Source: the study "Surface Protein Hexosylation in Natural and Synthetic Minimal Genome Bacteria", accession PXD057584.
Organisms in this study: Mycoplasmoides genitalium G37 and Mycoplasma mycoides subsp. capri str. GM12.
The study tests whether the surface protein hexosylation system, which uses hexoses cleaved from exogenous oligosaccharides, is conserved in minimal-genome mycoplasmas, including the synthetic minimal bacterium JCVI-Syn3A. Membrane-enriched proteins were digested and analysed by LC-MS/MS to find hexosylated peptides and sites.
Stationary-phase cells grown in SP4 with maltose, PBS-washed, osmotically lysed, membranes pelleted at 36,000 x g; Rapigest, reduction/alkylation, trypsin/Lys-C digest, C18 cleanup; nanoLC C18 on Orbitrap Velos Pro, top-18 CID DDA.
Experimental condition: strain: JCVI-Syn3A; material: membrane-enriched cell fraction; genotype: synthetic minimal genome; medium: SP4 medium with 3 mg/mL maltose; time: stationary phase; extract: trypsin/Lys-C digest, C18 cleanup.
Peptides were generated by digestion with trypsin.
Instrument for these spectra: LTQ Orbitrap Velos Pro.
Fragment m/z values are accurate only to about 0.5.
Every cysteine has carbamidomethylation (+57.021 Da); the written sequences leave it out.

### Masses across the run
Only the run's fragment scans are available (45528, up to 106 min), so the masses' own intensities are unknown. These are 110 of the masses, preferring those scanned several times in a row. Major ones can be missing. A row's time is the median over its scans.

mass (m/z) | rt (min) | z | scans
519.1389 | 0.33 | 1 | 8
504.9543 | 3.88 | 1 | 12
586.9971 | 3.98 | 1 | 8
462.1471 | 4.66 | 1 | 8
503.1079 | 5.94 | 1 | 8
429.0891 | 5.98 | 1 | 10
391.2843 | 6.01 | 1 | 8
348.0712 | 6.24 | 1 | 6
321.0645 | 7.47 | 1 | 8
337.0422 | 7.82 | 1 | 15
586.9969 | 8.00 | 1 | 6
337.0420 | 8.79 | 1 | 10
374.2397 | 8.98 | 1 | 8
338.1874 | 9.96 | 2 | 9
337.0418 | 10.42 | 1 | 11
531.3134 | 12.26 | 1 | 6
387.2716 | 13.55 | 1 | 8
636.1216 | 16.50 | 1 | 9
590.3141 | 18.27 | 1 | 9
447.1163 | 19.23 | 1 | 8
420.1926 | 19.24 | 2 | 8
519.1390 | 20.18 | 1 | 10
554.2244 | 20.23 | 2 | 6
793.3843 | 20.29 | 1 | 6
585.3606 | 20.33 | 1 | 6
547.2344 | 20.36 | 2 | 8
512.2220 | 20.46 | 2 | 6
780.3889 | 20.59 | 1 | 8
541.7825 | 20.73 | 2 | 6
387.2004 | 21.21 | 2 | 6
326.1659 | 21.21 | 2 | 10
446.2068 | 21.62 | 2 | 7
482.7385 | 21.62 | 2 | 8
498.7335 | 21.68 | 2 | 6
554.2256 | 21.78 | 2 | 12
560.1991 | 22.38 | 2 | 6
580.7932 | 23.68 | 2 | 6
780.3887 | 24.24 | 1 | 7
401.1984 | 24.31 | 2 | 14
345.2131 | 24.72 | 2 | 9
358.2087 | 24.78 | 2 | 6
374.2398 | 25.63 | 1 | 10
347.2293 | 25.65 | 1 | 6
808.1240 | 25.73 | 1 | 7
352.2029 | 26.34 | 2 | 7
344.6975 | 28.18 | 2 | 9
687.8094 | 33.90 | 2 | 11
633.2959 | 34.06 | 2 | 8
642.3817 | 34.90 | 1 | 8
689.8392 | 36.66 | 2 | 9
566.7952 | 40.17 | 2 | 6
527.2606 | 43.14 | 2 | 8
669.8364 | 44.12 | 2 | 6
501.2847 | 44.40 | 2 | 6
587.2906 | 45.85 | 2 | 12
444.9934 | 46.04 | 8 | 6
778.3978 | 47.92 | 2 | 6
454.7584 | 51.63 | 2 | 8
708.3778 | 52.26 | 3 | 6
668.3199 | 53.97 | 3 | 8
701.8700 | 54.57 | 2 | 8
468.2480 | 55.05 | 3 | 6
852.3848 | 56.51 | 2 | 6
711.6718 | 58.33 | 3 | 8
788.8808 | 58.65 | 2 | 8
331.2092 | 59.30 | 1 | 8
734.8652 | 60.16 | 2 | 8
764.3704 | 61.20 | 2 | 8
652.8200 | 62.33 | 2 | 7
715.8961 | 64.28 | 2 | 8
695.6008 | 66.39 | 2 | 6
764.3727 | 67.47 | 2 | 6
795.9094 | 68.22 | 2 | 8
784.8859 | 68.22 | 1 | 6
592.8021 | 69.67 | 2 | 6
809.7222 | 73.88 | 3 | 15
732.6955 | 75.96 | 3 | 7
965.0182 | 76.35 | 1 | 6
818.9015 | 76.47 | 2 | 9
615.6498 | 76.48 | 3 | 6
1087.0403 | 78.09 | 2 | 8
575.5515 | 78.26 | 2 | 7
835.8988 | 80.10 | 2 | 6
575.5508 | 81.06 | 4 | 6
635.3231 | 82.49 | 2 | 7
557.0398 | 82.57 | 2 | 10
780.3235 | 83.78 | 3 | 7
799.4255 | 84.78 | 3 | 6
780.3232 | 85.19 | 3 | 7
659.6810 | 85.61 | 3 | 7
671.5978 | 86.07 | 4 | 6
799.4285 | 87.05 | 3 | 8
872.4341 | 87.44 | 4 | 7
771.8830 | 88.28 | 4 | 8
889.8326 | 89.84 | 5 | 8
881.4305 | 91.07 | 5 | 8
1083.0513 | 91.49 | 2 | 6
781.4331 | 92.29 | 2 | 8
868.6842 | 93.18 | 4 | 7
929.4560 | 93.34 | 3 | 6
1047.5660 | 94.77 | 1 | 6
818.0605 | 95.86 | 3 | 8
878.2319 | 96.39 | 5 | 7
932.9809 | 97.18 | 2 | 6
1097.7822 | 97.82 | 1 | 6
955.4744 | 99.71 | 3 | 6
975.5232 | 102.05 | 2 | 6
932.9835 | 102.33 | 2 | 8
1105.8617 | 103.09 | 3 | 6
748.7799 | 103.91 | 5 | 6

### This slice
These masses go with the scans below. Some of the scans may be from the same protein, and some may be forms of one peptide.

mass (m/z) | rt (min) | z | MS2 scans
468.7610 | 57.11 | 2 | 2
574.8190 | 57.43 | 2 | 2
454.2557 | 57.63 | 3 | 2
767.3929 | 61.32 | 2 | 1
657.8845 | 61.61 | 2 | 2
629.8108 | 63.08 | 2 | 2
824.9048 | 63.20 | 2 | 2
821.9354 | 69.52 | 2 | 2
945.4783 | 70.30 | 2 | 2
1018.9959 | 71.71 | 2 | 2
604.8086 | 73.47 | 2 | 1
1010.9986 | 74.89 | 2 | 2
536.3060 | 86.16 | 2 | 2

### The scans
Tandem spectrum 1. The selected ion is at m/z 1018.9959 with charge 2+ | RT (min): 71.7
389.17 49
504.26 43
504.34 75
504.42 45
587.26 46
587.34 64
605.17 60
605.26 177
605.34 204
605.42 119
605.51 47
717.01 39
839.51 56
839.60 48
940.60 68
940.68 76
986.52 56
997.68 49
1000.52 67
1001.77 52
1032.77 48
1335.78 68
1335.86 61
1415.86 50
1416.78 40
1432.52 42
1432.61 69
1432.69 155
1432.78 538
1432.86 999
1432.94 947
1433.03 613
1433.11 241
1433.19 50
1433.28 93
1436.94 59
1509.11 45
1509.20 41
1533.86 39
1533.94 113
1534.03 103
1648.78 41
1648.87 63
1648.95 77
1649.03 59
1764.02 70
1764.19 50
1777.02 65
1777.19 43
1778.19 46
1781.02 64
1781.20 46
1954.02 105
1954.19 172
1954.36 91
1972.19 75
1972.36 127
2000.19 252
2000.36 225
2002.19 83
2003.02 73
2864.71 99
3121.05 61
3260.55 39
First choice: M[Oxidation]LQDTPPNIATSEYLAEK
P(correct): 90%
Competing matches: nothing close
Protein: a variant or close relative of Probable cytosol aminopeptidase (TS59_0188, A0AAE2EHA6, Mycoplasma mycoides)
Assigned peaks:
389.17 49 b3
504.26 43 ?
504.34 75 b4
504.42 45 ?
587.26 46 ?
587.34 64 b5-H2O
605.17 60 ?
605.26 177 ?
605.34 204 b5
605.42 119 ?
605.51 47 ?
717.01 39 y13^2+
839.51 56 y7
839.60 48 ?
940.60 68 ?
940.68 76 y8
986.52 56 ?
997.68 49 ?
1000.52 67 ?
1001.77 52 ?
1032.77 48 ?
1335.78 68 y12
1335.86 61 ?
1415.86 50 y13-NH3
1416.78 40 y13-NH3 13C
1432.52 42 ?
1432.61 69 ?
1432.69 155 ?
1432.78 538 ?
1432.86 999 y13
1432.94 947 ?
1433.03 613 ?
1433.11 241 ?
1433.19 50 ?
1433.28 93 ?
1436.94 59 ?
1509.11 45 ?
1509.20 41 ?
1533.86 39 ?
1533.94 113 y14
1534.03 103 ?
1648.78 41 ?
1648.87 63 ?
1648.95 77 y15
1649.03 59 ?
1764.02 70 ?
1764.19 50 ?
1777.02 65 y16
1777.19 43 ?
1778.19 46 ?
1781.02 64 ?
1781.20 46 ?
1954.02 105 ?
1954.19 172 ?
1954.36 91 ?
1972.19 75 ?
1972.36 127 ?
2000.19 252 ?
2000.36 225 ?
2002.19 83 ?
2003.02 73 ?
2864.71 99 ?
3121.05 61 ?
3260.55 39 ?

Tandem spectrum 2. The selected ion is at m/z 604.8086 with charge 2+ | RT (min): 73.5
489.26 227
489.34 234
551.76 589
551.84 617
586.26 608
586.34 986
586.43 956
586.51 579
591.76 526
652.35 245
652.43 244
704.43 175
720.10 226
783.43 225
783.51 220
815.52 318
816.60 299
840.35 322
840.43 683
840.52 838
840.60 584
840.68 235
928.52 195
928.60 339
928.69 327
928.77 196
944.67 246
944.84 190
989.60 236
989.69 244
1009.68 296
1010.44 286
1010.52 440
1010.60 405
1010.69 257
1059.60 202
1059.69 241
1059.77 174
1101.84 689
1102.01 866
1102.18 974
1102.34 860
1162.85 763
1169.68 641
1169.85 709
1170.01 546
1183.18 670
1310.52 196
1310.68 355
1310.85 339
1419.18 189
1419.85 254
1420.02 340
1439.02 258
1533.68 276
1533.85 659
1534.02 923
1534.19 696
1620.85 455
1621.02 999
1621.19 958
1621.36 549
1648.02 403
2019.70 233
First choice: VVGIGMFTDNR
P(correct): 80%
Competing matches: nothing close
Protein: a variant or close relative of Probable cytosol aminopeptidase (TS59_0188, A0AAE2EHA6, Mycoplasma mycoides), if the peptide is right
Assigned peaks:
489.26 227 ?
489.34 234 ?
551.76 589 ?
551.84 617 ?
586.26 608 ?
586.34 986 ?
586.43 956 ?
586.51 579 ?
591.76 526 ?
652.35 245 y5
652.43 244 ?
704.43 175 b7
720.10 226 ?
783.43 225 y6
783.51 220 ?
815.52 318 ?
816.60 299 ?
840.35 322 ?
840.43 683 ?
840.52 838 y7
840.60 584 ?
840.68 235 ?
928.52 195 ?
928.60 339 ?
928.69 327 ?
928.77 196 ?
944.67 246 ?
944.84 190 ?
989.60 236 ?
989.69 244 ?
1009.68 296 ?
1010.44 286 ?
1010.52 440 y9
1010.60 405 ?
1010.69 257 ?
1059.60 202 ?
1059.69 241 ?
1059.77 174 ?
1101.84 689 ?
1102.01 866 ?
1102.18 974 ?
1102.34 860 ?
1162.85 763 ?
1169.68 641 ?
1169.85 709 ?
1170.01 546 ?
1183.18 670 ?
1310.52 196 ?
1310.68 355 ?
1310.85 339 ?
1419.18 189 ?
1419.85 254 ?
1420.02 340 ?
1439.02 258 ?
1533.68 276 ?
1533.85 659 ?
1534.02 923 ?
1534.19 696 ?
1620.85 455 ?
1621.02 999 ?
1621.19 958 ?
1621.36 549 ?
1648.02 403 ?
2019.70 233 ?

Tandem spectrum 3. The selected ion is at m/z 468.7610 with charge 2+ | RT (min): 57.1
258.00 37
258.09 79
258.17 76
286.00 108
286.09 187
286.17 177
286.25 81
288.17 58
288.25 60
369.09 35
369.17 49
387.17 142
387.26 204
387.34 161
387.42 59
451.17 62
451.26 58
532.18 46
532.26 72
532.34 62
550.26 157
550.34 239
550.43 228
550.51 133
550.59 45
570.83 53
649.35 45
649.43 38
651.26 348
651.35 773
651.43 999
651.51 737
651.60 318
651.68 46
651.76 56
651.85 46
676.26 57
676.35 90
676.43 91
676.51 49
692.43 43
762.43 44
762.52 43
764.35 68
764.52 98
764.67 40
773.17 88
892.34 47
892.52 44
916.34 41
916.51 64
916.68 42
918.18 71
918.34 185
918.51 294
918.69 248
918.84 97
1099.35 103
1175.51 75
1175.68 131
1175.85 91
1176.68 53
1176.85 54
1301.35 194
First choice: DGITYVIR
P(correct): 99%
Competing matches: nothing close
Protein: Probable cytosol aminopeptidase (TS59_0188, A0AAE2EHA6, Mycoplasma mycoides)
Assigned peaks:
258.00 37 ?
258.09 79 a3
258.17 76 ?
286.00 108 ?
286.09 187 b3
286.17 177 ?
286.25 81 ?
288.17 58 ?
288.25 60 y2
369.09 35 ?
369.17 49 ?
387.17 142 ?
387.26 204 ?
387.34 161 y3
387.42 59 ?
451.17 62 ?
451.26 58 ?
532.18 46 ?
532.26 72 b5-H2O
532.34 62 ?
550.26 157 ?
550.34 239 ?
550.43 228 y4
550.51 133 ?
550.59 45 ?
570.83 53 ?
649.35 45 b6
649.43 38 ?
651.26 348 ?
651.35 773 ?
651.43 999 y5
651.51 737 ?
651.60 318 ?
651.68 46 ?
651.76 56 ?
651.85 46 ?
676.26 57 ?
676.35 90 ?
676.43 91 ?
676.51 49 ?
692.43 43 ?
762.43 44 b7
762.52 43 ?
764.35 68 ?
764.52 98 y6
764.67 40 ?
773.17 88 ?
892.34 47 ?
892.52 44 ?
916.34 41 ?
916.51 64 ?
916.68 42 ?
918.18 71 ?
918.34 185 ?
918.51 294 ?
918.69 248 ?
918.84 97 ?
1099.35 103 ?
1175.51 75 ?
1175.68 131 ?
1175.85 91 ?
1176.68 53 ?
1176.85 54 ?
1301.35 194 ?

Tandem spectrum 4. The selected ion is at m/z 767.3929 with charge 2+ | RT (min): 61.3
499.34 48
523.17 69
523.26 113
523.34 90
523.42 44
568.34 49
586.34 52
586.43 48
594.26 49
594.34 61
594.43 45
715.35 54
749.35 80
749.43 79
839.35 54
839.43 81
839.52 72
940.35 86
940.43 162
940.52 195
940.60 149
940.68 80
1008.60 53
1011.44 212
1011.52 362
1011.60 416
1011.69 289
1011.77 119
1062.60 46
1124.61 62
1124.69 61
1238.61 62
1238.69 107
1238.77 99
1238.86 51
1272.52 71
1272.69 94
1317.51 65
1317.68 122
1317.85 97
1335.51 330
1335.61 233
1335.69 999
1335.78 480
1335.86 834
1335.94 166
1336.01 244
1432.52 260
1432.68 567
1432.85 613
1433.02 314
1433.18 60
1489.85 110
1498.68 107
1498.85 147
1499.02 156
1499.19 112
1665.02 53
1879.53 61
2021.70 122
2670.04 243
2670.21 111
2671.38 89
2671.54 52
Relative to scan 1, this peptide measures about 503.21 Da lighter. Shared peaks include scan 1's y7, y8, y12 and y13.
First choice: TPPNIATSEYLAEK
P(correct): 99%
Competing matches: nothing close
Protein: Probable cytosol aminopeptidase (TS59_0188, A0AAE2EHA6, Mycoplasma mycoides)
Assigned peaks:
499.34 48 ?
523.17 69 ?
523.26 113 b5
523.34 90 ?
523.42 44 ?
568.34 49 ?
586.34 52 ?
586.43 48 ?
594.26 49 ?
594.34 61 b6
594.43 45 ?
715.35 54 ?
749.35 80 ?
749.43 79 ?
839.35 54 ?
839.43 81 y7
839.52 72 ?
940.35 86 ?
940.43 162 ?
940.52 195 y8
940.60 149 ?
940.68 80 ?
1008.60 53 ?
1011.44 212 ?
1011.52 362 ?
1011.60 416 y9
1011.69 289 ?
1011.77 119 ?
1062.60 46 ?
1124.61 62 y10
1124.69 61 ?
1238.61 62 ?
1238.69 107 y11
1238.77 99 ?
1238.86 51 ?
1272.52 71 ?
1272.69 94 ?
1317.51 65 ?
1317.68 122 y12-H2O
1317.85 97 ?
1335.51 330 ?
1335.61 233 ?
1335.69 999 y12
1335.78 480 ?
1335.86 834 ?
1335.94 166 ?
1336.01 244 ?
1432.52 260 ?
1432.68 567 ?
1432.85 613 y13
1433.02 314 ?
1433.18 60 ?
1489.85 110 ?
1498.68 107 ?
1498.85 147 ?
1499.02 156 ?
1499.19 112 ?
1665.02 53 ?
1879.53 61 ?
2021.70 122 ?
2670.04 243 ?
2670.21 111 ?
2671.38 89 ?
2671.54 52 ?

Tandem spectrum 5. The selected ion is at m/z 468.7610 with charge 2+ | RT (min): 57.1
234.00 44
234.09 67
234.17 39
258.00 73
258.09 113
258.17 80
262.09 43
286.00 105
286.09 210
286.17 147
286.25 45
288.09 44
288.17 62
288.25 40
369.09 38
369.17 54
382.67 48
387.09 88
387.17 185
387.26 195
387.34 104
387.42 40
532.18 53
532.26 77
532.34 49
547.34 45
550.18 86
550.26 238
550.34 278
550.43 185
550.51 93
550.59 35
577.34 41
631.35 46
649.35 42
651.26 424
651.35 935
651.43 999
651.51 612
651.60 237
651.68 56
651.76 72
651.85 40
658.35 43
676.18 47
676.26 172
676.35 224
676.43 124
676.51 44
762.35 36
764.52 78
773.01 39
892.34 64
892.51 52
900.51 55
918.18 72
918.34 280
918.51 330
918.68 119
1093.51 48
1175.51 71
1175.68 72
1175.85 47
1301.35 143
Same precursor as scan 3 and at about the same time. The peaks in common include scan 3's b3, b6, b7, y2, y4, y5 and y6.
First choice: DGITYVIR
P(correct): 99%
Competing matches: nothing close
Protein: Probable cytosol aminopeptidase (TS59_0188, A0AAE2EHA6, Mycoplasma mycoides)
Assigned peaks:
234.00 44 ?
234.09 67 ?
234.17 39 ?
258.00 73 ?
258.09 113 a3
258.17 80 ?
262.09 43 ?
286.00 105 ?
286.09 210 b3
286.17 147 ?
286.25 45 ?
288.09 44 ?
288.17 62 y2
288.25 40 ?
369.09 38 ?
369.17 54 ?
382.67 48 ?
387.09 88 b4 or y3
387.17 185 ?
387.26 195 ?
387.34 104 ?
387.42 40 ?
532.18 53 b5-H2O
532.26 77 ?
532.34 49 ?
547.34 45 ?
550.18 86 ?
550.26 238 ?
550.34 278 ?
550.43 185 y4
550.51 93 ?
550.59 35 ?
577.34 41 ?
631.35 46 b6-H2O
649.35 42 b6
651.26 424 ?
651.35 935 ?
651.43 999 y5
651.51 612 ?
651.60 237 ?
651.68 56 ?
651.76 72 ?
651.85 40 ?
658.35 43 ?
676.18 47 ?
676.26 172 ?
676.35 224 ?
676.43 124 ?
676.51 44 ?
762.35 36 b7
764.52 78 y6
773.01 39 ?
892.34 64 ?
892.51 52 ?
900.51 55 ?
918.18 72 ?
918.34 280 ?
918.51 330 ?
918.68 119 ?
1093.51 48 ?
1175.51 71 ?
1175.68 72 ?
1175.85 47 ?
1301.35 143 ?

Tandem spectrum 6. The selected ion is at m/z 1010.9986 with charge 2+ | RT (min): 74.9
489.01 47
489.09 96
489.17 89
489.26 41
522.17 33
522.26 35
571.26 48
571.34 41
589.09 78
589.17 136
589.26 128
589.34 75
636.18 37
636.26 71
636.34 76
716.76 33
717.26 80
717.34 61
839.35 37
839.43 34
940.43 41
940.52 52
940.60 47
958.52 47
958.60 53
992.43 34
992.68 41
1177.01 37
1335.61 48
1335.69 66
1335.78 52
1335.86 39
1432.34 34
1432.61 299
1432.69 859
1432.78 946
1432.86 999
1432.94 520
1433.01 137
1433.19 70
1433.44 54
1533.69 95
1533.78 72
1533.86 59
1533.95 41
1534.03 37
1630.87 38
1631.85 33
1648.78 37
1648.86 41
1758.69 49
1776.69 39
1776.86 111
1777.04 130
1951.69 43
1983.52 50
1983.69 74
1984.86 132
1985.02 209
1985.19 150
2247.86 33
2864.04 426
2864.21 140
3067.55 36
Against scan 1, this peptide measures about 15.99 Da lighter. The peaks in common include that scan's y7, y8, y12, y13, y13^2+, y14, y15 and y16. Shifted by that mass: that scan's b5 to 589.17.
First choice: MLQDTPPNIATSEYLAEK
P(correct): 90%
Competing matches: nothing close
Protein: a variant or close relative of Probable cytosol aminopeptidase (TS59_0188, A0AAE2EHA6, Mycoplasma mycoides)
Assigned peaks:
489.01 47 ?
489.09 96 ?
489.17 89 ?
489.26 41 ?
522.17 33 ?
522.26 35 ?
571.26 48 b5-H2O
571.34 41 ?
589.09 78 ?
589.17 136 b5
589.26 128 ?
589.34 75 ?
636.18 37 ?
636.26 71 ?
636.34 76 ?
716.76 33 y13^2+
717.26 80 ?
717.34 61 ?
839.35 37 y7
839.43 34 ?
940.43 41 ?
940.52 52 y8
940.60 47 ?
958.52 47 ?
958.60 53 ?
992.43 34 b9-H2O
992.68 41 ?
1177.01 37 ?
1335.61 48 ?
1335.69 66 y12
1335.78 52 ?
1335.86 39 ?
1432.34 34 ?
1432.61 299 ?
1432.69 859 ?
1432.78 946 ?
1432.86 999 y13
1432.94 520 ?
1433.01 137 ?
1433.19 70 ?
1433.44 54 ?
1533.69 95 y14
1533.78 72 ?
1533.86 59 ?
1533.95 41 ?
1534.03 37 ?
1630.87 38 y15-H2O
1631.85 33 ?
1648.78 37 ?
1648.86 41 y15
1758.69 49 y16-H2O
1776.69 39 ?
1776.86 111 ?
1777.04 130 y16
1951.69 43 ?
1983.52 50 ?
1983.69 74 ?
1984.86 132 ?
1985.02 209 ?
1985.19 150 ?
2247.86 33 ?
2864.04 426 ?
2864.21 140 ?
3067.55 36 ?

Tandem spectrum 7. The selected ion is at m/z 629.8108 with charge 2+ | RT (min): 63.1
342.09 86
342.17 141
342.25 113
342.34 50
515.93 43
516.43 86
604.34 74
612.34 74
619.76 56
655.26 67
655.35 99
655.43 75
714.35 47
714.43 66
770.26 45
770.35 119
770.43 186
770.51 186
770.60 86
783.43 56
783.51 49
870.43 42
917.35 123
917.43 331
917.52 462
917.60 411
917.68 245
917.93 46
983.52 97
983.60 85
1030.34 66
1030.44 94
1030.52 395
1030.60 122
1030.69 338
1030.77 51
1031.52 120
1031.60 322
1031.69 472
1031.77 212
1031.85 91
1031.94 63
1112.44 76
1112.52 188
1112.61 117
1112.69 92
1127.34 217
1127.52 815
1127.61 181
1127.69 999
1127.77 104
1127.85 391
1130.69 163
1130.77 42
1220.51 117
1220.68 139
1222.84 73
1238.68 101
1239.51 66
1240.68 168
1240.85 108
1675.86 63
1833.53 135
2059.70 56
First choice: MPIFDEHLEK
P(correct): 90%
Competing matches: nothing close
Protein: Probable cytosol aminopeptidase (TS59_0188, A0AAE2EHA6, Mycoplasma mycoides)
Assigned peaks:
342.09 86 ?
342.17 141 b3
342.25 113 ?
342.34 50 ?
515.93 43 y8^2+
516.43 86 ?
604.34 74 b5
612.34 74 ?
619.76 56 ?
655.26 67 ?
655.35 99 y5
655.43 75 ?
714.35 47 ?
714.43 66 ?
770.26 45 ?
770.35 119 ?
770.43 186 y6
770.51 186 ?
770.60 86 ?
783.43 56 ?
783.51 49 ?
870.43 42 b7
917.35 123 ?
917.43 331 ?
917.52 462 y7
917.60 411 ?
917.68 245 ?
917.93 46 ?
983.52 97 b8
983.60 85 ?
1030.34 66 ?
1030.44 94 ?
1030.52 395 y8
1030.60 122 ?
1030.69 338 ?
1030.77 51 ?
1031.52 120 ?
1031.60 322 ?
1031.69 472 ?
1031.77 212 ?
1031.85 91 ?
1031.94 63 ?
1112.44 76 ?
1112.52 188 b9
1112.61 117 ?
1112.69 92 ?
1127.34 217 ?
1127.52 815 ?
1127.61 181 ?
1127.69 999 y9
1127.77 104 ?
1127.85 391 ?
1130.69 163 ?
1130.77 42 ?
1220.51 117 ?
1220.68 139 ?
1222.84 73 ?
1238.68 101 ?
1239.51 66 ?
1240.68 168 ?
1240.85 108 ?
1675.86 63 ?
1833.53 135 ?
2059.70 56 ?

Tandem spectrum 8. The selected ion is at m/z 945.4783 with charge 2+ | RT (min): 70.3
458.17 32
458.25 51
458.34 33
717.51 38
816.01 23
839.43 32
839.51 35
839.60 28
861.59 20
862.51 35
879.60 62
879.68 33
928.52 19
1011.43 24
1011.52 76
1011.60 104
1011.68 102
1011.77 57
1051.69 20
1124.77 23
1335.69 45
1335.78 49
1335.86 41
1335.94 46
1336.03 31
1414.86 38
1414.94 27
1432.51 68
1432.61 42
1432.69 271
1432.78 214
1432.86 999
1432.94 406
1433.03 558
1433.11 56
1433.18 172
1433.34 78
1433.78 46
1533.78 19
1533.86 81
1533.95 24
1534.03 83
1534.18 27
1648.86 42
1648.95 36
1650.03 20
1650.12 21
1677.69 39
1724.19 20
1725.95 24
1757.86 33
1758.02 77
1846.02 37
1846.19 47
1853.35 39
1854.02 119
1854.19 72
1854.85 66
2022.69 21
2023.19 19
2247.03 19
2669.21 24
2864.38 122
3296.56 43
Compared with scan 6, this peptide measures about 131.04 Da lighter. The peaks in common include that scan's y7, y12, y13, y14 and y15. Moved by the same mass: scan 6's b5 to 458.25 (b4 here).
First choice: LQDTPPNIATSEYLAEK
P(correct): 90%
Competing matches: nothing close
Protein: Probable cytosol aminopeptidase (TS59_0188, A0AAE2EHA6, Mycoplasma mycoides)
Assigned peaks:
458.17 32 ?
458.25 51 b4
458.34 33 ?
717.51 38 ?
816.01 23 y15-H2O^2+
839.43 32 ?
839.51 35 y7
839.60 28 ?
861.59 20 b8-H2O
862.51 35 b8-NH3
879.60 62 b8
879.68 33 ?
928.52 19 ?
1011.43 24 ?
1011.52 76 ?
1011.60 104 y9
1011.68 102 ?
1011.77 57 ?
1051.69 20 b10
1124.77 23 y10
1335.69 45 ?
1335.78 49 y12
1335.86 41 ?
1335.94 46 ?
1336.03 31 ?
1414.86 38 y13-H2O
1414.94 27 ?
1432.51 68 ?
1432.61 42 ?
1432.69 271 ?
1432.78 214 ?
1432.86 999 y13
1432.94 406 ?
1433.03 558 ?
1433.11 56 ?
1433.18 172 ?
1433.34 78 ?
1433.78 46 ?
1533.78 19 ?
1533.86 81 ?
1533.95 24 ?
1534.03 83 y14
1534.18 27 ?
1648.86 42 y15
1648.95 36 ?
1650.03 20 ?
1650.12 21 ?
1677.69 39 ?
1724.19 20 ?
1725.95 24 b16-H2O
1757.86 33 ?
1758.02 77 ?
1846.02 37 ?
1846.19 47 ?
1853.35 39 ?
1854.02 119 ?
1854.19 72 ?
1854.85 66 ?
2022.69 21 ?
2023.19 19 ?
2247.03 19 ?
2669.21 24 ?
2864.38 122 ?
3296.56 43 ?

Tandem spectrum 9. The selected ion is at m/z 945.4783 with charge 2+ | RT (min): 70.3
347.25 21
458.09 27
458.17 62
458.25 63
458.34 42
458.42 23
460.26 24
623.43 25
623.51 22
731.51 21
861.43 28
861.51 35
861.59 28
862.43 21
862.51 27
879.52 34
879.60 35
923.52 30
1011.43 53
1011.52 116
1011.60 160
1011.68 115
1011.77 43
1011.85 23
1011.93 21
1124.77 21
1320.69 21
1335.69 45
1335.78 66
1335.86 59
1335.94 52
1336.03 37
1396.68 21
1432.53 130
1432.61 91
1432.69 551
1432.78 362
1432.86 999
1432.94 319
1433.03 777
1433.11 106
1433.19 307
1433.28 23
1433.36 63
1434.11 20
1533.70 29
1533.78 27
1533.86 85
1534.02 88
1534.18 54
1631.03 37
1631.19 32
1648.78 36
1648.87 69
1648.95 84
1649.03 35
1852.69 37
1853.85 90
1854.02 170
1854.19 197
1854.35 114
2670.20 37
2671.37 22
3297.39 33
The same precursor as scan 8 and at about the same time. Recurring here: scan 8's b4, b8, y9, y10, y12, y13, y14 and y15.
First choice: LQDTPPNIATSEYLAEK
P(correct): 90%
Competing matches: nothing close
Protein: Probable cytosol aminopeptidase (TS59_0188, A0AAE2EHA6, Mycoplasma mycoides)
Assigned peaks:
347.25 21 y3
458.09 27 ?
458.17 62 ?
458.25 63 b4
458.34 42 ?
458.42 23 ?
460.26 24 y4
623.43 25 y5
623.51 22 ?
731.51 21 ?
861.43 28 ?
861.51 35 b8-H2O
861.59 28 ?
862.43 21 ?
862.51 27 ?
879.52 34 ?
879.60 35 b8
923.52 30 y8-NH3
1011.43 53 ?
1011.52 116 ?
1011.60 160 y9
1011.68 115 ?
1011.77 43 ?
1011.85 23 ?
1011.93 21 ?
1124.77 21 y10
1320.69 21 ?
1335.69 45 ?
1335.78 66 y12
1335.86 59 ?
1335.94 52 ?
1336.03 37 ?
1396.68 21 ?
1432.53 130 ?
1432.61 91 ?
1432.69 551 ?
1432.78 362 ?
1432.86 999 y13
1432.94 319 ?
1433.03 777 ?
1433.11 106 ?
1433.19 307 ?
1433.28 23 ?
1433.36 63 ?
1434.11 20 ?
1533.70 29 ?
1533.78 27 ?
1533.86 85 ?
1534.02 88 y14
1534.18 54 ?
1631.03 37 y15-H2O
1631.19 32 ?
1648.78 36 ?
1648.87 69 ?
1648.95 84 y15
1649.03 35 ?
1852.69 37 ?
1853.85 90 ?
1854.02 170 ?
1854.19 197 ?
1854.35 114 ?
2670.20 37 ?
2671.37 22 ?
3297.39 33 ?

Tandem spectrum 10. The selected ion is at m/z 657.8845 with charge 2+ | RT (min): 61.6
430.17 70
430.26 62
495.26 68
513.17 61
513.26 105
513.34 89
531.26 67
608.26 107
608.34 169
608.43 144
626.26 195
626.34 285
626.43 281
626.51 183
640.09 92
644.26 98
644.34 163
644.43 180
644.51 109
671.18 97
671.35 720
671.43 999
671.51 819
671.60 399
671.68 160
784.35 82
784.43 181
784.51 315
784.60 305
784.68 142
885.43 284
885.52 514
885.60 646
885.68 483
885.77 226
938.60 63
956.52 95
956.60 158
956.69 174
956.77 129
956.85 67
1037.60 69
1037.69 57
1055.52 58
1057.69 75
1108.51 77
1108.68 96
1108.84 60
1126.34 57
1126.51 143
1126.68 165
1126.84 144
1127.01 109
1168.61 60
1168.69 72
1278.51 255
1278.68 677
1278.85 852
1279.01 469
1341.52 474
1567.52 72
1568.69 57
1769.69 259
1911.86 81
First choice: IGSTATLPQSVIK
P(correct): 99%
Competing matches: nothing close
Protein: Probable cytosol aminopeptidase (TS59_0188, A0AAE2EHA6, Mycoplasma mycoides)
Assigned peaks:
430.17 70 b5
430.26 62 ?
495.26 68 ?
513.17 61 ?
513.26 105 b6-H2O
513.34 89 ?
531.26 67 b6
608.26 107 ?
608.34 169 ?
608.43 144 ?
626.26 195 ?
626.34 285 b7-H2O
626.43 281 ?
626.51 183 ?
640.09 92 ?
644.26 98 ?
644.34 163 ?
644.43 180 b7
644.51 109 ?
671.18 97 ?
671.35 720 ?
671.43 999 y6
671.51 819 ?
671.60 399 ?
671.68 160 ?
784.35 82 ?
784.43 181 ?
784.51 315 y7
784.60 305 ?
784.68 142 ?
885.43 284 ?
885.52 514 ?
885.60 646 y8
885.68 483 ?
885.77 226 ?
938.60 63 ?
956.52 95 ?
956.60 158 ?
956.69 174 ?
956.77 129 y9
956.85 67 ?
1037.60 69 b11-H2O
1037.69 57 ?
1055.52 58 b11
1057.69 75 y10
1108.51 77 ?
1108.68 96 ?
1108.84 60 ?
1126.34 57 ?
1126.51 143 ?
1126.68 165 y11-H2O
1126.84 144 ?
1127.01 109 ?
1168.61 60 ?
1168.69 72 b12
1278.51 255 ?
1278.68 677 ?
1278.85 852 ?
1279.01 469 ?
1341.52 474 ?
1567.52 72 ?
1568.69 57 ?
1769.69 259 ?
1911.86 81 ?

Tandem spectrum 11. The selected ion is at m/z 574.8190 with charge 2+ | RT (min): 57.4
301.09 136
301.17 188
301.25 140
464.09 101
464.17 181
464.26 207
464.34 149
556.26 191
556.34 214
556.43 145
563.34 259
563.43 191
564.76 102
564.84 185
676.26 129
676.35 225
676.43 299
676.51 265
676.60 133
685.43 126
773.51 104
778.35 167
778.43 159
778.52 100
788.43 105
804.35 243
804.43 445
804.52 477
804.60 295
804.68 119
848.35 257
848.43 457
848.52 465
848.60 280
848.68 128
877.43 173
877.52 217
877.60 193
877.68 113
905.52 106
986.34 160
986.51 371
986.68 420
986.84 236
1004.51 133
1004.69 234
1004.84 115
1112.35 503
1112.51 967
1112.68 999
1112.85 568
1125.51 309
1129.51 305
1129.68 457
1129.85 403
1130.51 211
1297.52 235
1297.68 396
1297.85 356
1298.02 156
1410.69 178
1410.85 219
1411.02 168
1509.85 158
First choice: GSSLQIVYGPK
P(correct): 90%
Competing matches: nothing close
Protein: PTS system, glucose-like IIB component domain protein (TS59_0186, A0AAE2EHL9, Mycoplasma mycoides)
Assigned peaks:
301.09 136 ?
301.17 188 y3
301.25 140 ?
464.09 101 ?
464.17 181 ?
464.26 207 y4
464.34 149 ?
556.26 191 ?
556.34 214 ?
556.43 145 ?
563.34 259 y5
563.43 191 ?
564.76 102 ?
564.84 185 ?
676.26 129 ?
676.35 225 ?
676.43 299 y6
676.51 265 ?
676.60 133 ?
685.43 126 b7
773.51 104 ?
778.35 167 ?
778.43 159 ?
778.52 100 ?
788.43 105 ?
804.35 243 ?
804.43 445 ?
804.52 477 y7
804.60 295 ?
804.68 119 ?
848.35 257 ?
848.43 457 ?
848.52 465 b8
848.60 280 ?
848.68 128 ?
877.43 173 ?
877.52 217 ?
877.60 193 ?
877.68 113 ?
905.52 106 b9
986.34 160 ?
986.51 371 ?
986.68 420 ?
986.84 236 ?
1004.51 133 ?
1004.69 234 y9
1004.84 115 ?
1112.35 503 ?
1112.51 967 ?
1112.68 999 ?
1112.85 568 ?
1125.51 309 ?
1129.51 305 ?
1129.68 457 ?
1129.85 403 ?
1130.51 211 ?
1297.52 235 ?
1297.68 396 ?
1297.85 356 ?
1298.02 156 ?
1410.69 178 ?
1410.85 219 ?
1411.02 168 ?
1509.85 158 ?

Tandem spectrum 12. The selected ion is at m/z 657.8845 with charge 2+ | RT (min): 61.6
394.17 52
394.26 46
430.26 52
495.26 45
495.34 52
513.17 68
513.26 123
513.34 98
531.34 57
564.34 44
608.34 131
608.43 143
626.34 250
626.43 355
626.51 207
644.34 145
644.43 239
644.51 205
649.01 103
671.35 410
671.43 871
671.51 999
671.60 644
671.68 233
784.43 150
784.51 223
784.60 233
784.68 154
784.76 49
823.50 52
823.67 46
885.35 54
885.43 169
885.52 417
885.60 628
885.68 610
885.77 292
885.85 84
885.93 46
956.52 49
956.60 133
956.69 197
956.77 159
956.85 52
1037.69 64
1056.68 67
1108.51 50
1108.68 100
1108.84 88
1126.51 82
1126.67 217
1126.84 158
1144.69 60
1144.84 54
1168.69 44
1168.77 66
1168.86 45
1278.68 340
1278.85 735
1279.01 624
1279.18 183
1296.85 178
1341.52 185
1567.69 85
Same precursor as scan 10 and at about the same time. The peaks in common include scan 10's b5, b6, b7, b12, y6, y7, y8 and y9.
First choice: IGSTATLPQSVIK
P(correct): 99%
Competing matches: nothing close
Protein: Probable cytosol aminopeptidase (TS59_0188, A0AAE2EHA6, Mycoplasma mycoides)
Assigned peaks:
394.17 52 ?
394.26 46 ?
430.26 52 b5
495.26 45 ?
495.34 52 ?
513.17 68 ?
513.26 123 b6-H2O
513.34 98 ?
531.34 57 b6
564.34 44 ?
608.34 131 ?
608.43 143 ?
626.34 250 ?
626.43 355 b7-H2O
626.51 207 ?
644.34 145 ?
644.43 239 b7
644.51 205 ?
649.01 103 precursor-H2O^2+
671.35 410 ?
671.43 871 ?
671.51 999 y6
671.60 644 ?
671.68 233 ?
784.43 150 ?
784.51 223 ?
784.60 233 y7
784.68 154 ?
784.76 49 ?
823.50 52 ?
823.67 46 ?
885.35 54 ?
885.43 169 ?
885.52 417 ?
885.60 628 y8
885.68 610 ?
885.77 292 ?
885.85 84 ?
885.93 46 ?
956.52 49 b10
956.60 133 ?
956.69 197 ?
956.77 159 y9
956.85 52 ?
1037.69 64 b11-H2O
1056.68 67 ?
1108.51 50 ?
1108.68 100 ?
1108.84 88 ?
1126.51 82 ?
1126.67 217 y11-H2O
1126.84 158 ?
1144.69 60 y11
1144.84 54 ?
1168.69 44 ?
1168.77 66 b12
1168.86 45 ?
1278.68 340 ?
1278.85 735 ?
1279.01 624 ?
1279.18 183 ?
1296.85 178 ?
1341.52 185 ?
1567.69 85 ?

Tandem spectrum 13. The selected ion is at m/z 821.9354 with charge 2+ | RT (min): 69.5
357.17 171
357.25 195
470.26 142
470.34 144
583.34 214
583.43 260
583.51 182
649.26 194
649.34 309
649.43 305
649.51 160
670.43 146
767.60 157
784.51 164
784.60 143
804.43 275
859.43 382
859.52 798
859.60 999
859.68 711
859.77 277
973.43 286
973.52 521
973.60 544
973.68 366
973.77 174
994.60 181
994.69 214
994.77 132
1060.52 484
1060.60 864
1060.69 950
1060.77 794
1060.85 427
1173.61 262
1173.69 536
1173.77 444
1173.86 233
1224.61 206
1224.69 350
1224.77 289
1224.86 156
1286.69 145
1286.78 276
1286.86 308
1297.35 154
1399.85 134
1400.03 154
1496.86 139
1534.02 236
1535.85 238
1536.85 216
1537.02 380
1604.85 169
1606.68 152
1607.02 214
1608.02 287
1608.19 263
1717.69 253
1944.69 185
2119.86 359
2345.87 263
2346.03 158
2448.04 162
First choice: DQILLSNPISTDQAK
P(correct): 90%
Competing matches: nothing close
Protein: HAD hydrolase, IIB family protein (TS59_0905, A0AAE2EHP2, Mycoplasma mycoides)
Assigned peaks:
357.17 171 ?
357.25 195 b3
470.26 142 ?
470.34 144 b4
583.34 214 ?
583.43 260 b5
583.51 182 ?
649.26 194 ?
649.34 309 y6
649.43 305 ?
649.51 160 ?
670.43 146 b6
767.60 157 b7-NH3
784.51 164 b7
784.60 143 ?
804.43 275 ?
859.43 382 ?
859.52 798 ?
859.60 999 y8
859.68 711 ?
859.77 277 ?
973.43 286 ?
973.52 521 ?
973.60 544 y9
973.68 366 ?
973.77 174 ?
994.60 181 ?
994.69 214 b9
994.77 132 ?
1060.52 484 ?
1060.60 864 ?
1060.69 950 y10
1060.77 794 ?
1060.85 427 ?
1173.61 262 ?
1173.69 536 y11
1173.77 444 ?
1173.86 233 ?
1224.61 206 ?
1224.69 350 ?
1224.77 289 ?
1224.86 156 ?
1286.69 145 ?
1286.78 276 ?
1286.86 308 y12
1297.35 154 ?
1399.85 134 ?
1400.03 154 y13
1496.86 139 b14
1534.02 236 ?
1535.85 238 ?
1536.85 216 ?
1537.02 380 ?
1604.85 169 ?
1606.68 152 ?
1607.02 214 ?
1608.02 287 ?
1608.19 263 ?
1717.69 253 ?
1944.69 185 ?
2119.86 359 ?
2345.87 263 ?
2346.03 158 ?
2448.04 162 ?

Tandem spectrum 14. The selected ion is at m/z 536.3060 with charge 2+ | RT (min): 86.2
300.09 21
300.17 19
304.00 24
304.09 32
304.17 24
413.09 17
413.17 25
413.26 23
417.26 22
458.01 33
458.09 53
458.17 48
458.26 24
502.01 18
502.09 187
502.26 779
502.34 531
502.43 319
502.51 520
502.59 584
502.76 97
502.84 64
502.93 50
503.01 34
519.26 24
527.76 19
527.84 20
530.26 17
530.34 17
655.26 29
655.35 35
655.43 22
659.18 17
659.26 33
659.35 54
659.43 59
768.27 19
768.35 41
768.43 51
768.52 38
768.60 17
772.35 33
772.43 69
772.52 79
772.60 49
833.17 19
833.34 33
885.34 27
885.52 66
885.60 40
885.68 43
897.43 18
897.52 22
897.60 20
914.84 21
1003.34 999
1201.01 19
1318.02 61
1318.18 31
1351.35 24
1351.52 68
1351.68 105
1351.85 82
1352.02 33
First choice: GEILELLER
P(correct): 90%
Competing matches: nothing close
Protein: PTS system, glucose-like IIB component domain protein (TS59_0186, A0AAE2EHL9, Mycoplasma mycoides)
Assigned peaks:
300.09 21 b3
300.17 19 ?
304.00 24 ?
304.09 32 y2
304.17 24 ?
413.09 17 ?
413.17 25 b4
413.26 23 ?
417.26 22 y3
458.01 33 ?
458.09 53 ?
458.17 48 ?
458.26 24 ?
502.01 18 ?
502.09 187 ?
502.26 779 ?
502.34 531 ?
502.43 319 ?
502.51 520 ?
502.59 584 ?
502.76 97 ?
502.84 64 ?
502.93 50 ?
503.01 34 ?
519.26 24 ?
527.76 19 ?
527.84 20 ?
530.26 17 ?
530.34 17 ?
655.26 29 ?
655.35 35 b6
655.43 22 ?
659.18 17 ?
659.26 33 ?
659.35 54 ?
659.43 59 y5
768.27 19 ?
768.35 41 ?
768.43 51 b7
768.52 38 ?
768.60 17 ?
772.35 33 ?
772.43 69 ?
772.52 79 y6
772.60 49 ?
833.17 19 ?
833.34 33 ?
885.34 27 ?
885.52 66 y7
885.60 40 ?
885.68 43 ?
897.43 18 ?
897.52 22 b8
897.60 20 ?
914.84 21 ?
1003.34 999 ?
1201.01 19 ?
1318.02 61 ?
1318.18 31 ?
1351.35 24 ?
1351.52 68 ?
1351.68 105 ?
1351.85 82 ?
1352.02 33 ?

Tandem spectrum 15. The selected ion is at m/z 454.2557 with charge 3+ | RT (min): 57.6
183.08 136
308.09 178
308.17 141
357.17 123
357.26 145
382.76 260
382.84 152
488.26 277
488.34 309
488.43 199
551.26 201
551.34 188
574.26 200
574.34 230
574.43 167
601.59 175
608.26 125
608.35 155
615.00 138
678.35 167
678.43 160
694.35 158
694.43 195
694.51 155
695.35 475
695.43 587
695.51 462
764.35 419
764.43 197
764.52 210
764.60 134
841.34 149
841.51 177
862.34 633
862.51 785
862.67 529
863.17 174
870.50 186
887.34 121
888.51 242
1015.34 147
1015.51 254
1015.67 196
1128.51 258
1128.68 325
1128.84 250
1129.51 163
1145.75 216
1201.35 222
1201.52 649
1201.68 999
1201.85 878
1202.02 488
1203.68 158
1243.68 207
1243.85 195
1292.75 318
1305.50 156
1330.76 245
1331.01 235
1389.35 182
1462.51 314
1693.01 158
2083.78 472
First choice: not identified

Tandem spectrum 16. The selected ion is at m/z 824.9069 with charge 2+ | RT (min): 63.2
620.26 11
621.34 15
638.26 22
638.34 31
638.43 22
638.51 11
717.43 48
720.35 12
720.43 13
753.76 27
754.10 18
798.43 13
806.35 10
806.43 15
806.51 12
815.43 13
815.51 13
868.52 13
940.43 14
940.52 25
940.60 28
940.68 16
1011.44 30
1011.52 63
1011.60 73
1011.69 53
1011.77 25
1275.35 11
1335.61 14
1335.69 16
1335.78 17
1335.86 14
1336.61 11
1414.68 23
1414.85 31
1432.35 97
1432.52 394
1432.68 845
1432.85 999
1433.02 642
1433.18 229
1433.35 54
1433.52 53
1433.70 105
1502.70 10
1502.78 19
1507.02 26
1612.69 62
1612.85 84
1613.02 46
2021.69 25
Relative to scan 4, this peptide measures about 115.03 Da heavier. Shared peaks include that scan's y8, y9 and y13. Moved by the same mass: scan 4's b5 to 638.34 (b6 here).
First choice: DTPPNIATSEYLAEK
P(correct): 65%
Competing matches: nothing close
Protein: Probable cytosol aminopeptidase (TS59_0188, A0AAE2EHA6, Mycoplasma mycoides), if the peptide is right
Assigned peaks:
620.26 11 ?
621.34 15 ?
638.26 22 ?
638.34 31 b6
638.43 22 ?
638.51 11 ?
717.43 48 ?
720.35 12 ?
720.43 13 ?
753.76 27 ?
754.10 18 ?
798.43 13 ?
806.35 10 ?
806.43 15 ?
806.51 12 ?
815.43 13 ?
815.51 13 ?
868.52 13 ?
940.43 14 ?
940.52 25 ?
940.60 28 y8
940.68 16 ?
1011.44 30 ?
1011.52 63 ?
1011.60 73 y9
1011.69 53 ?
1011.77 25 ?
1275.35 11 ?
1335.61 14 ?
1335.69 16 ?
1335.78 17 ?
1335.86 14 ?
1336.61 11 ?
1414.68 23 ?
1414.85 31 y13-H2O
1432.35 97 ?
1432.52 394 ?
1432.68 845 ?
1432.85 999 y13
1433.02 642 ?
1433.18 229 ?
1433.35 54 ?
1433.52 53 ?
1433.70 105 ?
1502.70 10 ?
1502.78 19 b14
1507.02 26 ?
1612.69 62 ?
1612.85 84 ?
1613.02 46 ?
2021.69 25 ?

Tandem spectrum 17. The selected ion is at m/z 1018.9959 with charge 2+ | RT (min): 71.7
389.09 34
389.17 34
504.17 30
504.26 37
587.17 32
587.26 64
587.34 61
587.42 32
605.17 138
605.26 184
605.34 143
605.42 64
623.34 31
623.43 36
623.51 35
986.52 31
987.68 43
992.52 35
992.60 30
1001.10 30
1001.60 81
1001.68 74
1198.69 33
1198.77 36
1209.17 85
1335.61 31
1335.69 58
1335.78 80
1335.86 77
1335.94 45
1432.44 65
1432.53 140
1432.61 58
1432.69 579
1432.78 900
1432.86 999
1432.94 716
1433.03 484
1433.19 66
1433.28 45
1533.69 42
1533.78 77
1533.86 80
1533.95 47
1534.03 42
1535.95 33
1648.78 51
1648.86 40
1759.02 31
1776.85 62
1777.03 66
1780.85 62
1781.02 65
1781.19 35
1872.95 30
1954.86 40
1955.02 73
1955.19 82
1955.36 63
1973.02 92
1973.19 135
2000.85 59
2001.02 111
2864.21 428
Same precursor as scan 1 and at about the same time. Shared peaks include that scan's b3, b4, b5, y12, y13, y14, y15 and y16.
First choice: M[Oxidation]LQDTPPNIATSEYLAEK
P(correct): 90%
Competing matches: nothing close
Protein: a variant or close relative of Probable cytosol aminopeptidase (TS59_0188, A0AAE2EHA6, Mycoplasma mycoides)
Assigned peaks:
389.09 34 ?
389.17 34 b3
504.17 30 ?
504.26 37 b4
587.17 32 ?
587.26 64 b5-H2O
587.34 61 ?
587.42 32 ?
605.17 138 ?
605.26 184 b5
605.34 143 ?
605.42 64 ?
623.34 31 ?
623.43 36 y5
623.51 35 ?
986.52 31 ?
987.68 43 ?
992.52 35 ?
992.60 30 ?
1001.10 30 ?
1001.60 81 ?
1001.68 74 ?
1198.69 33 ?
1198.77 36 b11
1209.17 85 ?
1335.61 31 ?
1335.69 58 ?
1335.78 80 y12
1335.86 77 ?
1335.94 45 ?
1432.44 65 ?
1432.53 140 ?
1432.61 58 ?
1432.69 579 ?
1432.78 900 ?
1432.86 999 y13
1432.94 716 ?
1433.03 484 ?
1433.19 66 ?
1433.28 45 ?
1533.69 42 ?
1533.78 77 ?
1533.86 80 y14
1533.95 47 ?
1534.03 42 ?
1535.95 33 ?
1648.78 51 y15
1648.86 40 ?
1759.02 31 y16-H2O
1776.85 62 ?
1777.03 66 y16
1780.85 62 ?
1781.02 65 ?
1781.19 35 ?
1872.95 30 ?
1954.86 40 ?
1955.02 73 ?
1955.19 82 ?
1955.36 63 ?
1973.02 92 ?
1973.19 135 ?
2000.85 59 ?
2001.02 111 ?
2864.21 428 ?

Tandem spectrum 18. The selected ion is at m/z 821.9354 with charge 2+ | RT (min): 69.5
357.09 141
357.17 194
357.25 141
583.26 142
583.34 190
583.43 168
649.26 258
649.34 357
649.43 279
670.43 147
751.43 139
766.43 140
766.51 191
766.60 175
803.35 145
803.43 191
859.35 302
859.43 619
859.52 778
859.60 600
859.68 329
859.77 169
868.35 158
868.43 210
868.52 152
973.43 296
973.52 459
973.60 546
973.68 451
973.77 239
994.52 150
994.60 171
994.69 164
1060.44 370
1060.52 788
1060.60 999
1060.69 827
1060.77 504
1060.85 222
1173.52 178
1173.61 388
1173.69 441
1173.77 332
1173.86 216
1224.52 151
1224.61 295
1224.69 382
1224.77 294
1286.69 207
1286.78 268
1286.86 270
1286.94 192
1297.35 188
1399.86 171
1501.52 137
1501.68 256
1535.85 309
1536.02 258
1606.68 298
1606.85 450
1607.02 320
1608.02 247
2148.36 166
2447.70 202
The same precursor as scan 13 and at about the same time. The peaks in common include that scan's b9, y6, y8, y9, y10, y11, y12 and y13.
First choice: DQILLSNPISTDQAK
P(correct): 99%
Competing matches: nothing close
Protein: HAD hydrolase, IIB family protein (TS59_0905, A0AAE2EHP2, Mycoplasma mycoides)
Assigned peaks:
357.09 141 ?
357.17 194 b3
357.25 141 ?
583.26 142 ?
583.34 190 b5
583.43 168 ?
649.26 258 ?
649.34 357 y6
649.43 279 ?
670.43 147 b6
751.43 139 ?
766.43 140 ?
766.51 191 b7-H2O
766.60 175 ?
803.35 145 ?
803.43 191 ?
859.35 302 ?
859.43 619 ?
859.52 778 y8
859.60 600 ?
859.68 329 ?
859.77 169 ?
868.35 158 ?
868.43 210 ?
868.52 152 ?
973.43 296 ?
973.52 459 ?
973.60 546 y9
973.68 451 ?
973.77 239 ?
994.52 150 ?
994.60 171 b9
994.69 164 ?
1060.44 370 ?
1060.52 788 ?
1060.60 999 y10
1060.69 827 ?
1060.77 504 ?
1060.85 222 ?
1173.52 178 ?
1173.61 388 ?
1173.69 441 y11
1173.77 332 ?
1173.86 216 ?
1224.52 151 ?
1224.61 295 ?
1224.69 382 ?
1224.77 294 ?
1286.69 207 ?
1286.78 268 ?
1286.86 270 y12
1286.94 192 ?
1297.35 188 ?
1399.86 171 y13
1501.52 137 ?
1501.68 256 ?
1535.85 309 ?
1536.02 258 ?
1606.68 298 ?
1606.85 450 ?
1607.02 320 ?
1608.02 247 ?
2148.36 166 ?
2447.70 202 ?

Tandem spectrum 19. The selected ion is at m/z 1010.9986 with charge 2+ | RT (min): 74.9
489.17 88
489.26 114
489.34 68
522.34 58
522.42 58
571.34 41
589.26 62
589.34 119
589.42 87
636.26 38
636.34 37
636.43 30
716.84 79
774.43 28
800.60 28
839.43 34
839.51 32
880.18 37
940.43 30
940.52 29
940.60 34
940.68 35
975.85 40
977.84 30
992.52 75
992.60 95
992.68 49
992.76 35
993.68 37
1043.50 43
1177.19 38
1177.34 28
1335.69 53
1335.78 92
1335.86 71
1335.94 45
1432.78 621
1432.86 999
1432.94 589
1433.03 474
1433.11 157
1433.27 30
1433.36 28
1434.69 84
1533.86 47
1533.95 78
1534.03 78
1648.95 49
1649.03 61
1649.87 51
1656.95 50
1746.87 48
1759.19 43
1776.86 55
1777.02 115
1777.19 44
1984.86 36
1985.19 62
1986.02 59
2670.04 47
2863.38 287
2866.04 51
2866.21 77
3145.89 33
Same precursor as scan 6 and at about the same time. The peaks in common include scan 6's b5, y7, y8, y12, y13, y14, y15 and y16.
First choice: MLQDTPPNIATSEYLAEK
P(correct): 90%
Competing matches: nothing close
Protein: a variant or close relative of Probable cytosol aminopeptidase (TS59_0188, A0AAE2EHA6, Mycoplasma mycoides)
Assigned peaks:
489.17 88 ?
489.26 114 ?
489.34 68 ?
522.34 58 ?
522.42 58 ?
571.34 41 b5-H2O
589.26 62 ?
589.34 119 b5
589.42 87 ?
636.26 38 ?
636.34 37 ?
636.43 30 ?
716.84 79 ?
774.43 28 ?
800.60 28 ?
839.43 34 y7
839.51 32 ?
880.18 37 y16-H2O^2+
940.43 30 ?
940.52 29 ?
940.60 34 ?
940.68 35 y8
975.85 40 ?
977.84 30 ?
992.52 75 ?
992.60 95 b9-H2O
992.68 49 ?
992.76 35 ?
993.68 37 ?
1043.50 43 ?
1177.19 38 ?
1177.34 28 ?
1335.69 53 ?
1335.78 92 y12
1335.86 71 ?
1335.94 45 ?
1432.78 621 ?
1432.86 999 y13
1432.94 589 ?
1433.03 474 ?
1433.11 157 ?
1433.27 30 ?
1433.36 28 ?
1434.69 84 ?
1533.86 47 ?
1533.95 78 ?
1534.03 78 y14
1648.95 49 ?
1649.03 61 y15
1649.87 51 y15 13C
1656.95 50 b15-H2O
1746.87 48 ?
1759.19 43 y16-H2O
1776.86 55 ?
1777.02 115 y16
1777.19 44 ?
1984.86 36 ?
1985.19 62 ?
1986.02 59 ?
2670.04 47 ?
2863.38 287 ?
2866.04 51 ?
2866.21 77 ?
3145.89 33 ?

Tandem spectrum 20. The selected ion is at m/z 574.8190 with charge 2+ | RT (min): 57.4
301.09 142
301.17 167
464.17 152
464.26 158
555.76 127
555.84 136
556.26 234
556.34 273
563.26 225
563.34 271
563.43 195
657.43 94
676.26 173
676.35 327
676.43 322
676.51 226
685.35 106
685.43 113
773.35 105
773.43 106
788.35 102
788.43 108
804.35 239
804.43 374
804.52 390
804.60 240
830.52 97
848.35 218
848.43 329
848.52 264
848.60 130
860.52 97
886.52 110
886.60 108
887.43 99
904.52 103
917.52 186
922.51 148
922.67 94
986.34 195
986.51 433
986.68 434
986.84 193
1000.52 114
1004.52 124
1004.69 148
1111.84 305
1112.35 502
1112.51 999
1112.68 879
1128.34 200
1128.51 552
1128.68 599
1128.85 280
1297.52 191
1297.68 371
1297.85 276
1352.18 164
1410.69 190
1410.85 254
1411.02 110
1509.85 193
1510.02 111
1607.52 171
Same precursor as scan 11 and at about the same time. Recurring here: scan 11's b7, b8, y3, y4, y5, y6, y7 and y9.
First choice: GSSLQIVYGPK
P(correct): 90%
Competing matches: nothing close
Protein: PTS system, glucose-like IIB component domain protein (TS59_0186, A0AAE2EHL9, Mycoplasma mycoides)
Assigned peaks:
301.09 142 ?
301.17 167 y3
464.17 152 ?
464.26 158 y4
555.76 127 ?
555.84 136 ?
556.26 234 ?
556.34 273 ?
563.26 225 ?
563.34 271 y5
563.43 195 ?
657.43 94 a7
676.26 173 ?
676.35 327 y6
676.43 322 ?
676.51 226 ?
685.35 106 ?
685.43 113 b7
773.35 105 ?
773.43 106 ?
788.35 102 ?
788.43 108 ?
804.35 239 ?
804.43 374 ?
804.52 390 y7
804.60 240 ?
830.52 97 b8-H2O
848.35 218 ?
848.43 329 b8
848.52 264 ?
848.60 130 ?
860.52 97 ?
886.52 110 ?
886.60 108 ?
887.43 99 ?
904.52 103 ?
917.52 186 y8
922.51 148 ?
922.67 94 ?
986.34 195 ?
986.51 433 ?
986.68 434 ?
986.84 193 ?
1000.52 114 ?
1004.52 124 ?
1004.69 148 y9
1111.84 305 ?
1112.35 502 ?
1112.51 999 ?
1112.68 879 ?
1128.34 200 ?
1128.51 552 ?
1128.68 599 ?
1128.85 280 ?
1297.52 191 ?
1297.68 371 ?
1297.85 276 ?
1352.18 164 ?
1410.69 190 ?
1410.85 254 ?
1411.02 110 ?
1509.85 193 ?
1510.02 111 ?
1607.52 171 ?

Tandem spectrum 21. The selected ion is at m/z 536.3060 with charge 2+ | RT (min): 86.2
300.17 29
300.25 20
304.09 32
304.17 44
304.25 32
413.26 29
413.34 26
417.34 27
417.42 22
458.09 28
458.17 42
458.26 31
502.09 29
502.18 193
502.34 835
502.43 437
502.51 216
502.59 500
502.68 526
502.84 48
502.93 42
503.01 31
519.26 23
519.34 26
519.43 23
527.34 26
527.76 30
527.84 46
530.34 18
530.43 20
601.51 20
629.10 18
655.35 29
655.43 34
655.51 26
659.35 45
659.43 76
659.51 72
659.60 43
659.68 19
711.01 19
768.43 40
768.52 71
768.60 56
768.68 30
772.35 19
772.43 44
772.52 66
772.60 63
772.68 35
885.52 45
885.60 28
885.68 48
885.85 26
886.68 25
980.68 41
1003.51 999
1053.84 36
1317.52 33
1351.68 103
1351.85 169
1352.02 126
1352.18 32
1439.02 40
The same precursor as scan 14 and at about the same time. The peaks in common include that scan's b4, b6, b7, y2, y3, y5, y6 and y7.
First choice: GEILELLER
P(correct): 90%
Competing matches: nothing close
Protein: PTS system, glucose-like IIB component domain protein (TS59_0186, A0AAE2EHL9, Mycoplasma mycoides)
Assigned peaks:
300.17 29 b3
300.25 20 ?
304.09 32 ?
304.17 44 y2
304.25 32 ?
413.26 29 b4
413.34 26 ?
417.34 27 y3
417.42 22 ?
458.09 28 ?
458.17 42 ?
458.26 31 ?
502.09 29 ?
502.18 193 ?
502.34 835 ?
502.43 437 ?
502.51 216 ?
502.59 500 ?
502.68 526 ?
502.84 48 ?
502.93 42 ?
503.01 31 ?
519.26 23 ?
519.34 26 ?
519.43 23 ?
527.34 26 precursor-H2O^2+
527.76 30 ?
527.84 46 ?
530.34 18 ?
530.43 20 y4
601.51 20 ?
629.10 18 ?
655.35 29 ?
655.43 34 b6
655.51 26 ?
659.35 45 ?
659.43 76 y5
659.51 72 ?
659.60 43 ?
659.68 19 ?
711.01 19 ?
768.43 40 ?
768.52 71 b7
768.60 56 ?
768.68 30 ?
772.35 19 ?
772.43 44 ?
772.52 66 y6
772.60 63 ?
772.68 35 ?
885.52 45 ?
885.60 28 ?
885.68 48 y7
885.85 26 ?
886.68 25 ?
980.68 41 ?
1003.51 999 ?
1053.84 36 ?
1317.52 33 ?
1351.68 103 ?
1351.85 169 ?
1352.02 126 ?
1352.18 32 ?
1439.02 40 ?

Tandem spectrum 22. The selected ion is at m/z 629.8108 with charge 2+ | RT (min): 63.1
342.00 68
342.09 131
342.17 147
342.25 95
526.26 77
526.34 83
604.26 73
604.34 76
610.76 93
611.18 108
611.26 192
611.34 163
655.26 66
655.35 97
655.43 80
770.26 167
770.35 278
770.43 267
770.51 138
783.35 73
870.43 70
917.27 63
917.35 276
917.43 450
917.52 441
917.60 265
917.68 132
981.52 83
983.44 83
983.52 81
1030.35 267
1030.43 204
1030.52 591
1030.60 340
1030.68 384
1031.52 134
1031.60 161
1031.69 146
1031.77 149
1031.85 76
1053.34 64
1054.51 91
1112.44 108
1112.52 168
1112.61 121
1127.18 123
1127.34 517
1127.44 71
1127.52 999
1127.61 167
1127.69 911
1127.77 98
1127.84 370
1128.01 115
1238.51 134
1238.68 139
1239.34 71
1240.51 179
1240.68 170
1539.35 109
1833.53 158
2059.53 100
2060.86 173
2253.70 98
Same precursor as scan 7 and at about the same time. Shared peaks include scan 7's b7, b8, b9, y5, y6, y7, y8 and y9.
First choice: MPIFDEHLEK
P(correct): 90%
Competing matches: nothing close
Protein: Probable cytosol aminopeptidase (TS59_0188, A0AAE2EHA6, Mycoplasma mycoides)
Assigned peaks:
342.00 68 ?
342.09 131 ?
342.17 147 b3
342.25 95 ?
526.26 77 ?
526.34 83 y4
604.26 73 ?
604.34 76 b5
610.76 93 ?
611.18 108 ?
611.26 192 ?
611.34 163 ?
655.26 66 ?
655.35 97 y5
655.43 80 ?
770.26 167 ?
770.35 278 y6
770.43 267 ?
770.51 138 ?
783.35 73 ?
870.43 70 b7
917.27 63 ?
917.35 276 ?
917.43 450 y7
917.52 441 ?
917.60 265 ?
917.68 132 ?
981.52 83 ?
983.44 83 b8
983.52 81 ?
1030.35 267 ?
1030.43 204 ?
1030.52 591 y8
1030.60 340 ?
1030.68 384 ?
1031.52 134 ?
1031.60 161 ?
1031.69 146 ?
1031.77 149 ?
1031.85 76 ?
1053.34 64 ?
1054.51 91 ?
1112.44 108 ?
1112.52 168 b9
1112.61 121 ?
1127.18 123 ?
1127.34 517 ?
1127.44 71 ?
1127.52 999 y9
1127.61 167 ?
1127.69 911 ?
1127.77 98 ?
1127.84 370 ?
1128.01 115 ?
1238.51 134 ?
1238.68 139 ?
1239.34 71 ?
1240.51 179 ?
1240.68 170 ?
1539.35 109 ?
1833.53 158 ?
2059.53 100 ?
2060.86 173 ?
2253.70 98 ?

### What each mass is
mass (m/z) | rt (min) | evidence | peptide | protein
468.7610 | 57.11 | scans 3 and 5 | DGITYVIR | Probable cytosol aminopeptidase (A0AAE2EHA6)
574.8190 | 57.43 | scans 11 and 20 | GSSLQIVYGPK | PTS system, glucose-like IIB component domain protein (A0AAE2EHL9)
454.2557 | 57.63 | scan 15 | unknown | -
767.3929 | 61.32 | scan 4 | TPPNIATSEYLAEK | Probable cytosol aminopeptidase (A0AAE2EHA6)
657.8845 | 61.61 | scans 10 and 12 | IGSTATLPQSVIK | Probable cytosol aminopeptidase (A0AAE2EHA6)
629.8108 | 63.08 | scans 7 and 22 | MPIFDEHLEK | Probable cytosol aminopeptidase (A0AAE2EHA6)
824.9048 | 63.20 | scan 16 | DTPPNIATSEYLAEK (uncertain) | Probable cytosol aminopeptidase (A0AAE2EHA6), if the peptide is right
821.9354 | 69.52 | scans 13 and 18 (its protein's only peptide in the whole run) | DQILLSNPISTDQAK | HAD hydrolase, IIB family protein (A0AAE2EHP2) (rests on one peptide)
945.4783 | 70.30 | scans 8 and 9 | LQDTPPNIATSEYLAEK | Probable cytosol aminopeptidase (A0AAE2EHA6)
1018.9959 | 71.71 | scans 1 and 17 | M[Oxidation]LQDTPPNIATSEYLAEK | a variant or close relative of Probable cytosol aminopeptidase (A0AAE2EHA6)
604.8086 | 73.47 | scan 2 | VVGIGMFTDNR (uncertain) | a variant or close relative of Probable cytosol aminopeptidase (A0AAE2EHA6), if the peptide is right
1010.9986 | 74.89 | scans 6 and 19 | MLQDTPPNIATSEYLAEK | a variant or close relative of Probable cytosol aminopeptidase (A0AAE2EHA6)
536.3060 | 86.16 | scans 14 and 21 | GEILELLER | PTS system, glucose-like IIB component domain protein (A0AAE2EHL9)

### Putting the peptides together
- Scans 1, 3, 4, 5, 6, 7, 8, 9, 10, 12, 17, 19 and 22: 6 peptides of Probable cytosol aminopeptidase (TS59_0188, A0AAE2EHA6, Mycoplasma mycoides) or of its close relatives. Scans 2 and 16 may belong here too.
- Scans 11, 14, 20 and 21: 2 peptides of PTS system, glucose-like IIB component domain protein (TS59_0186, A0AAE2EHL9, Mycoplasma mycoides). These scans cover residues 153-163 and 169-177 of its 184 residues.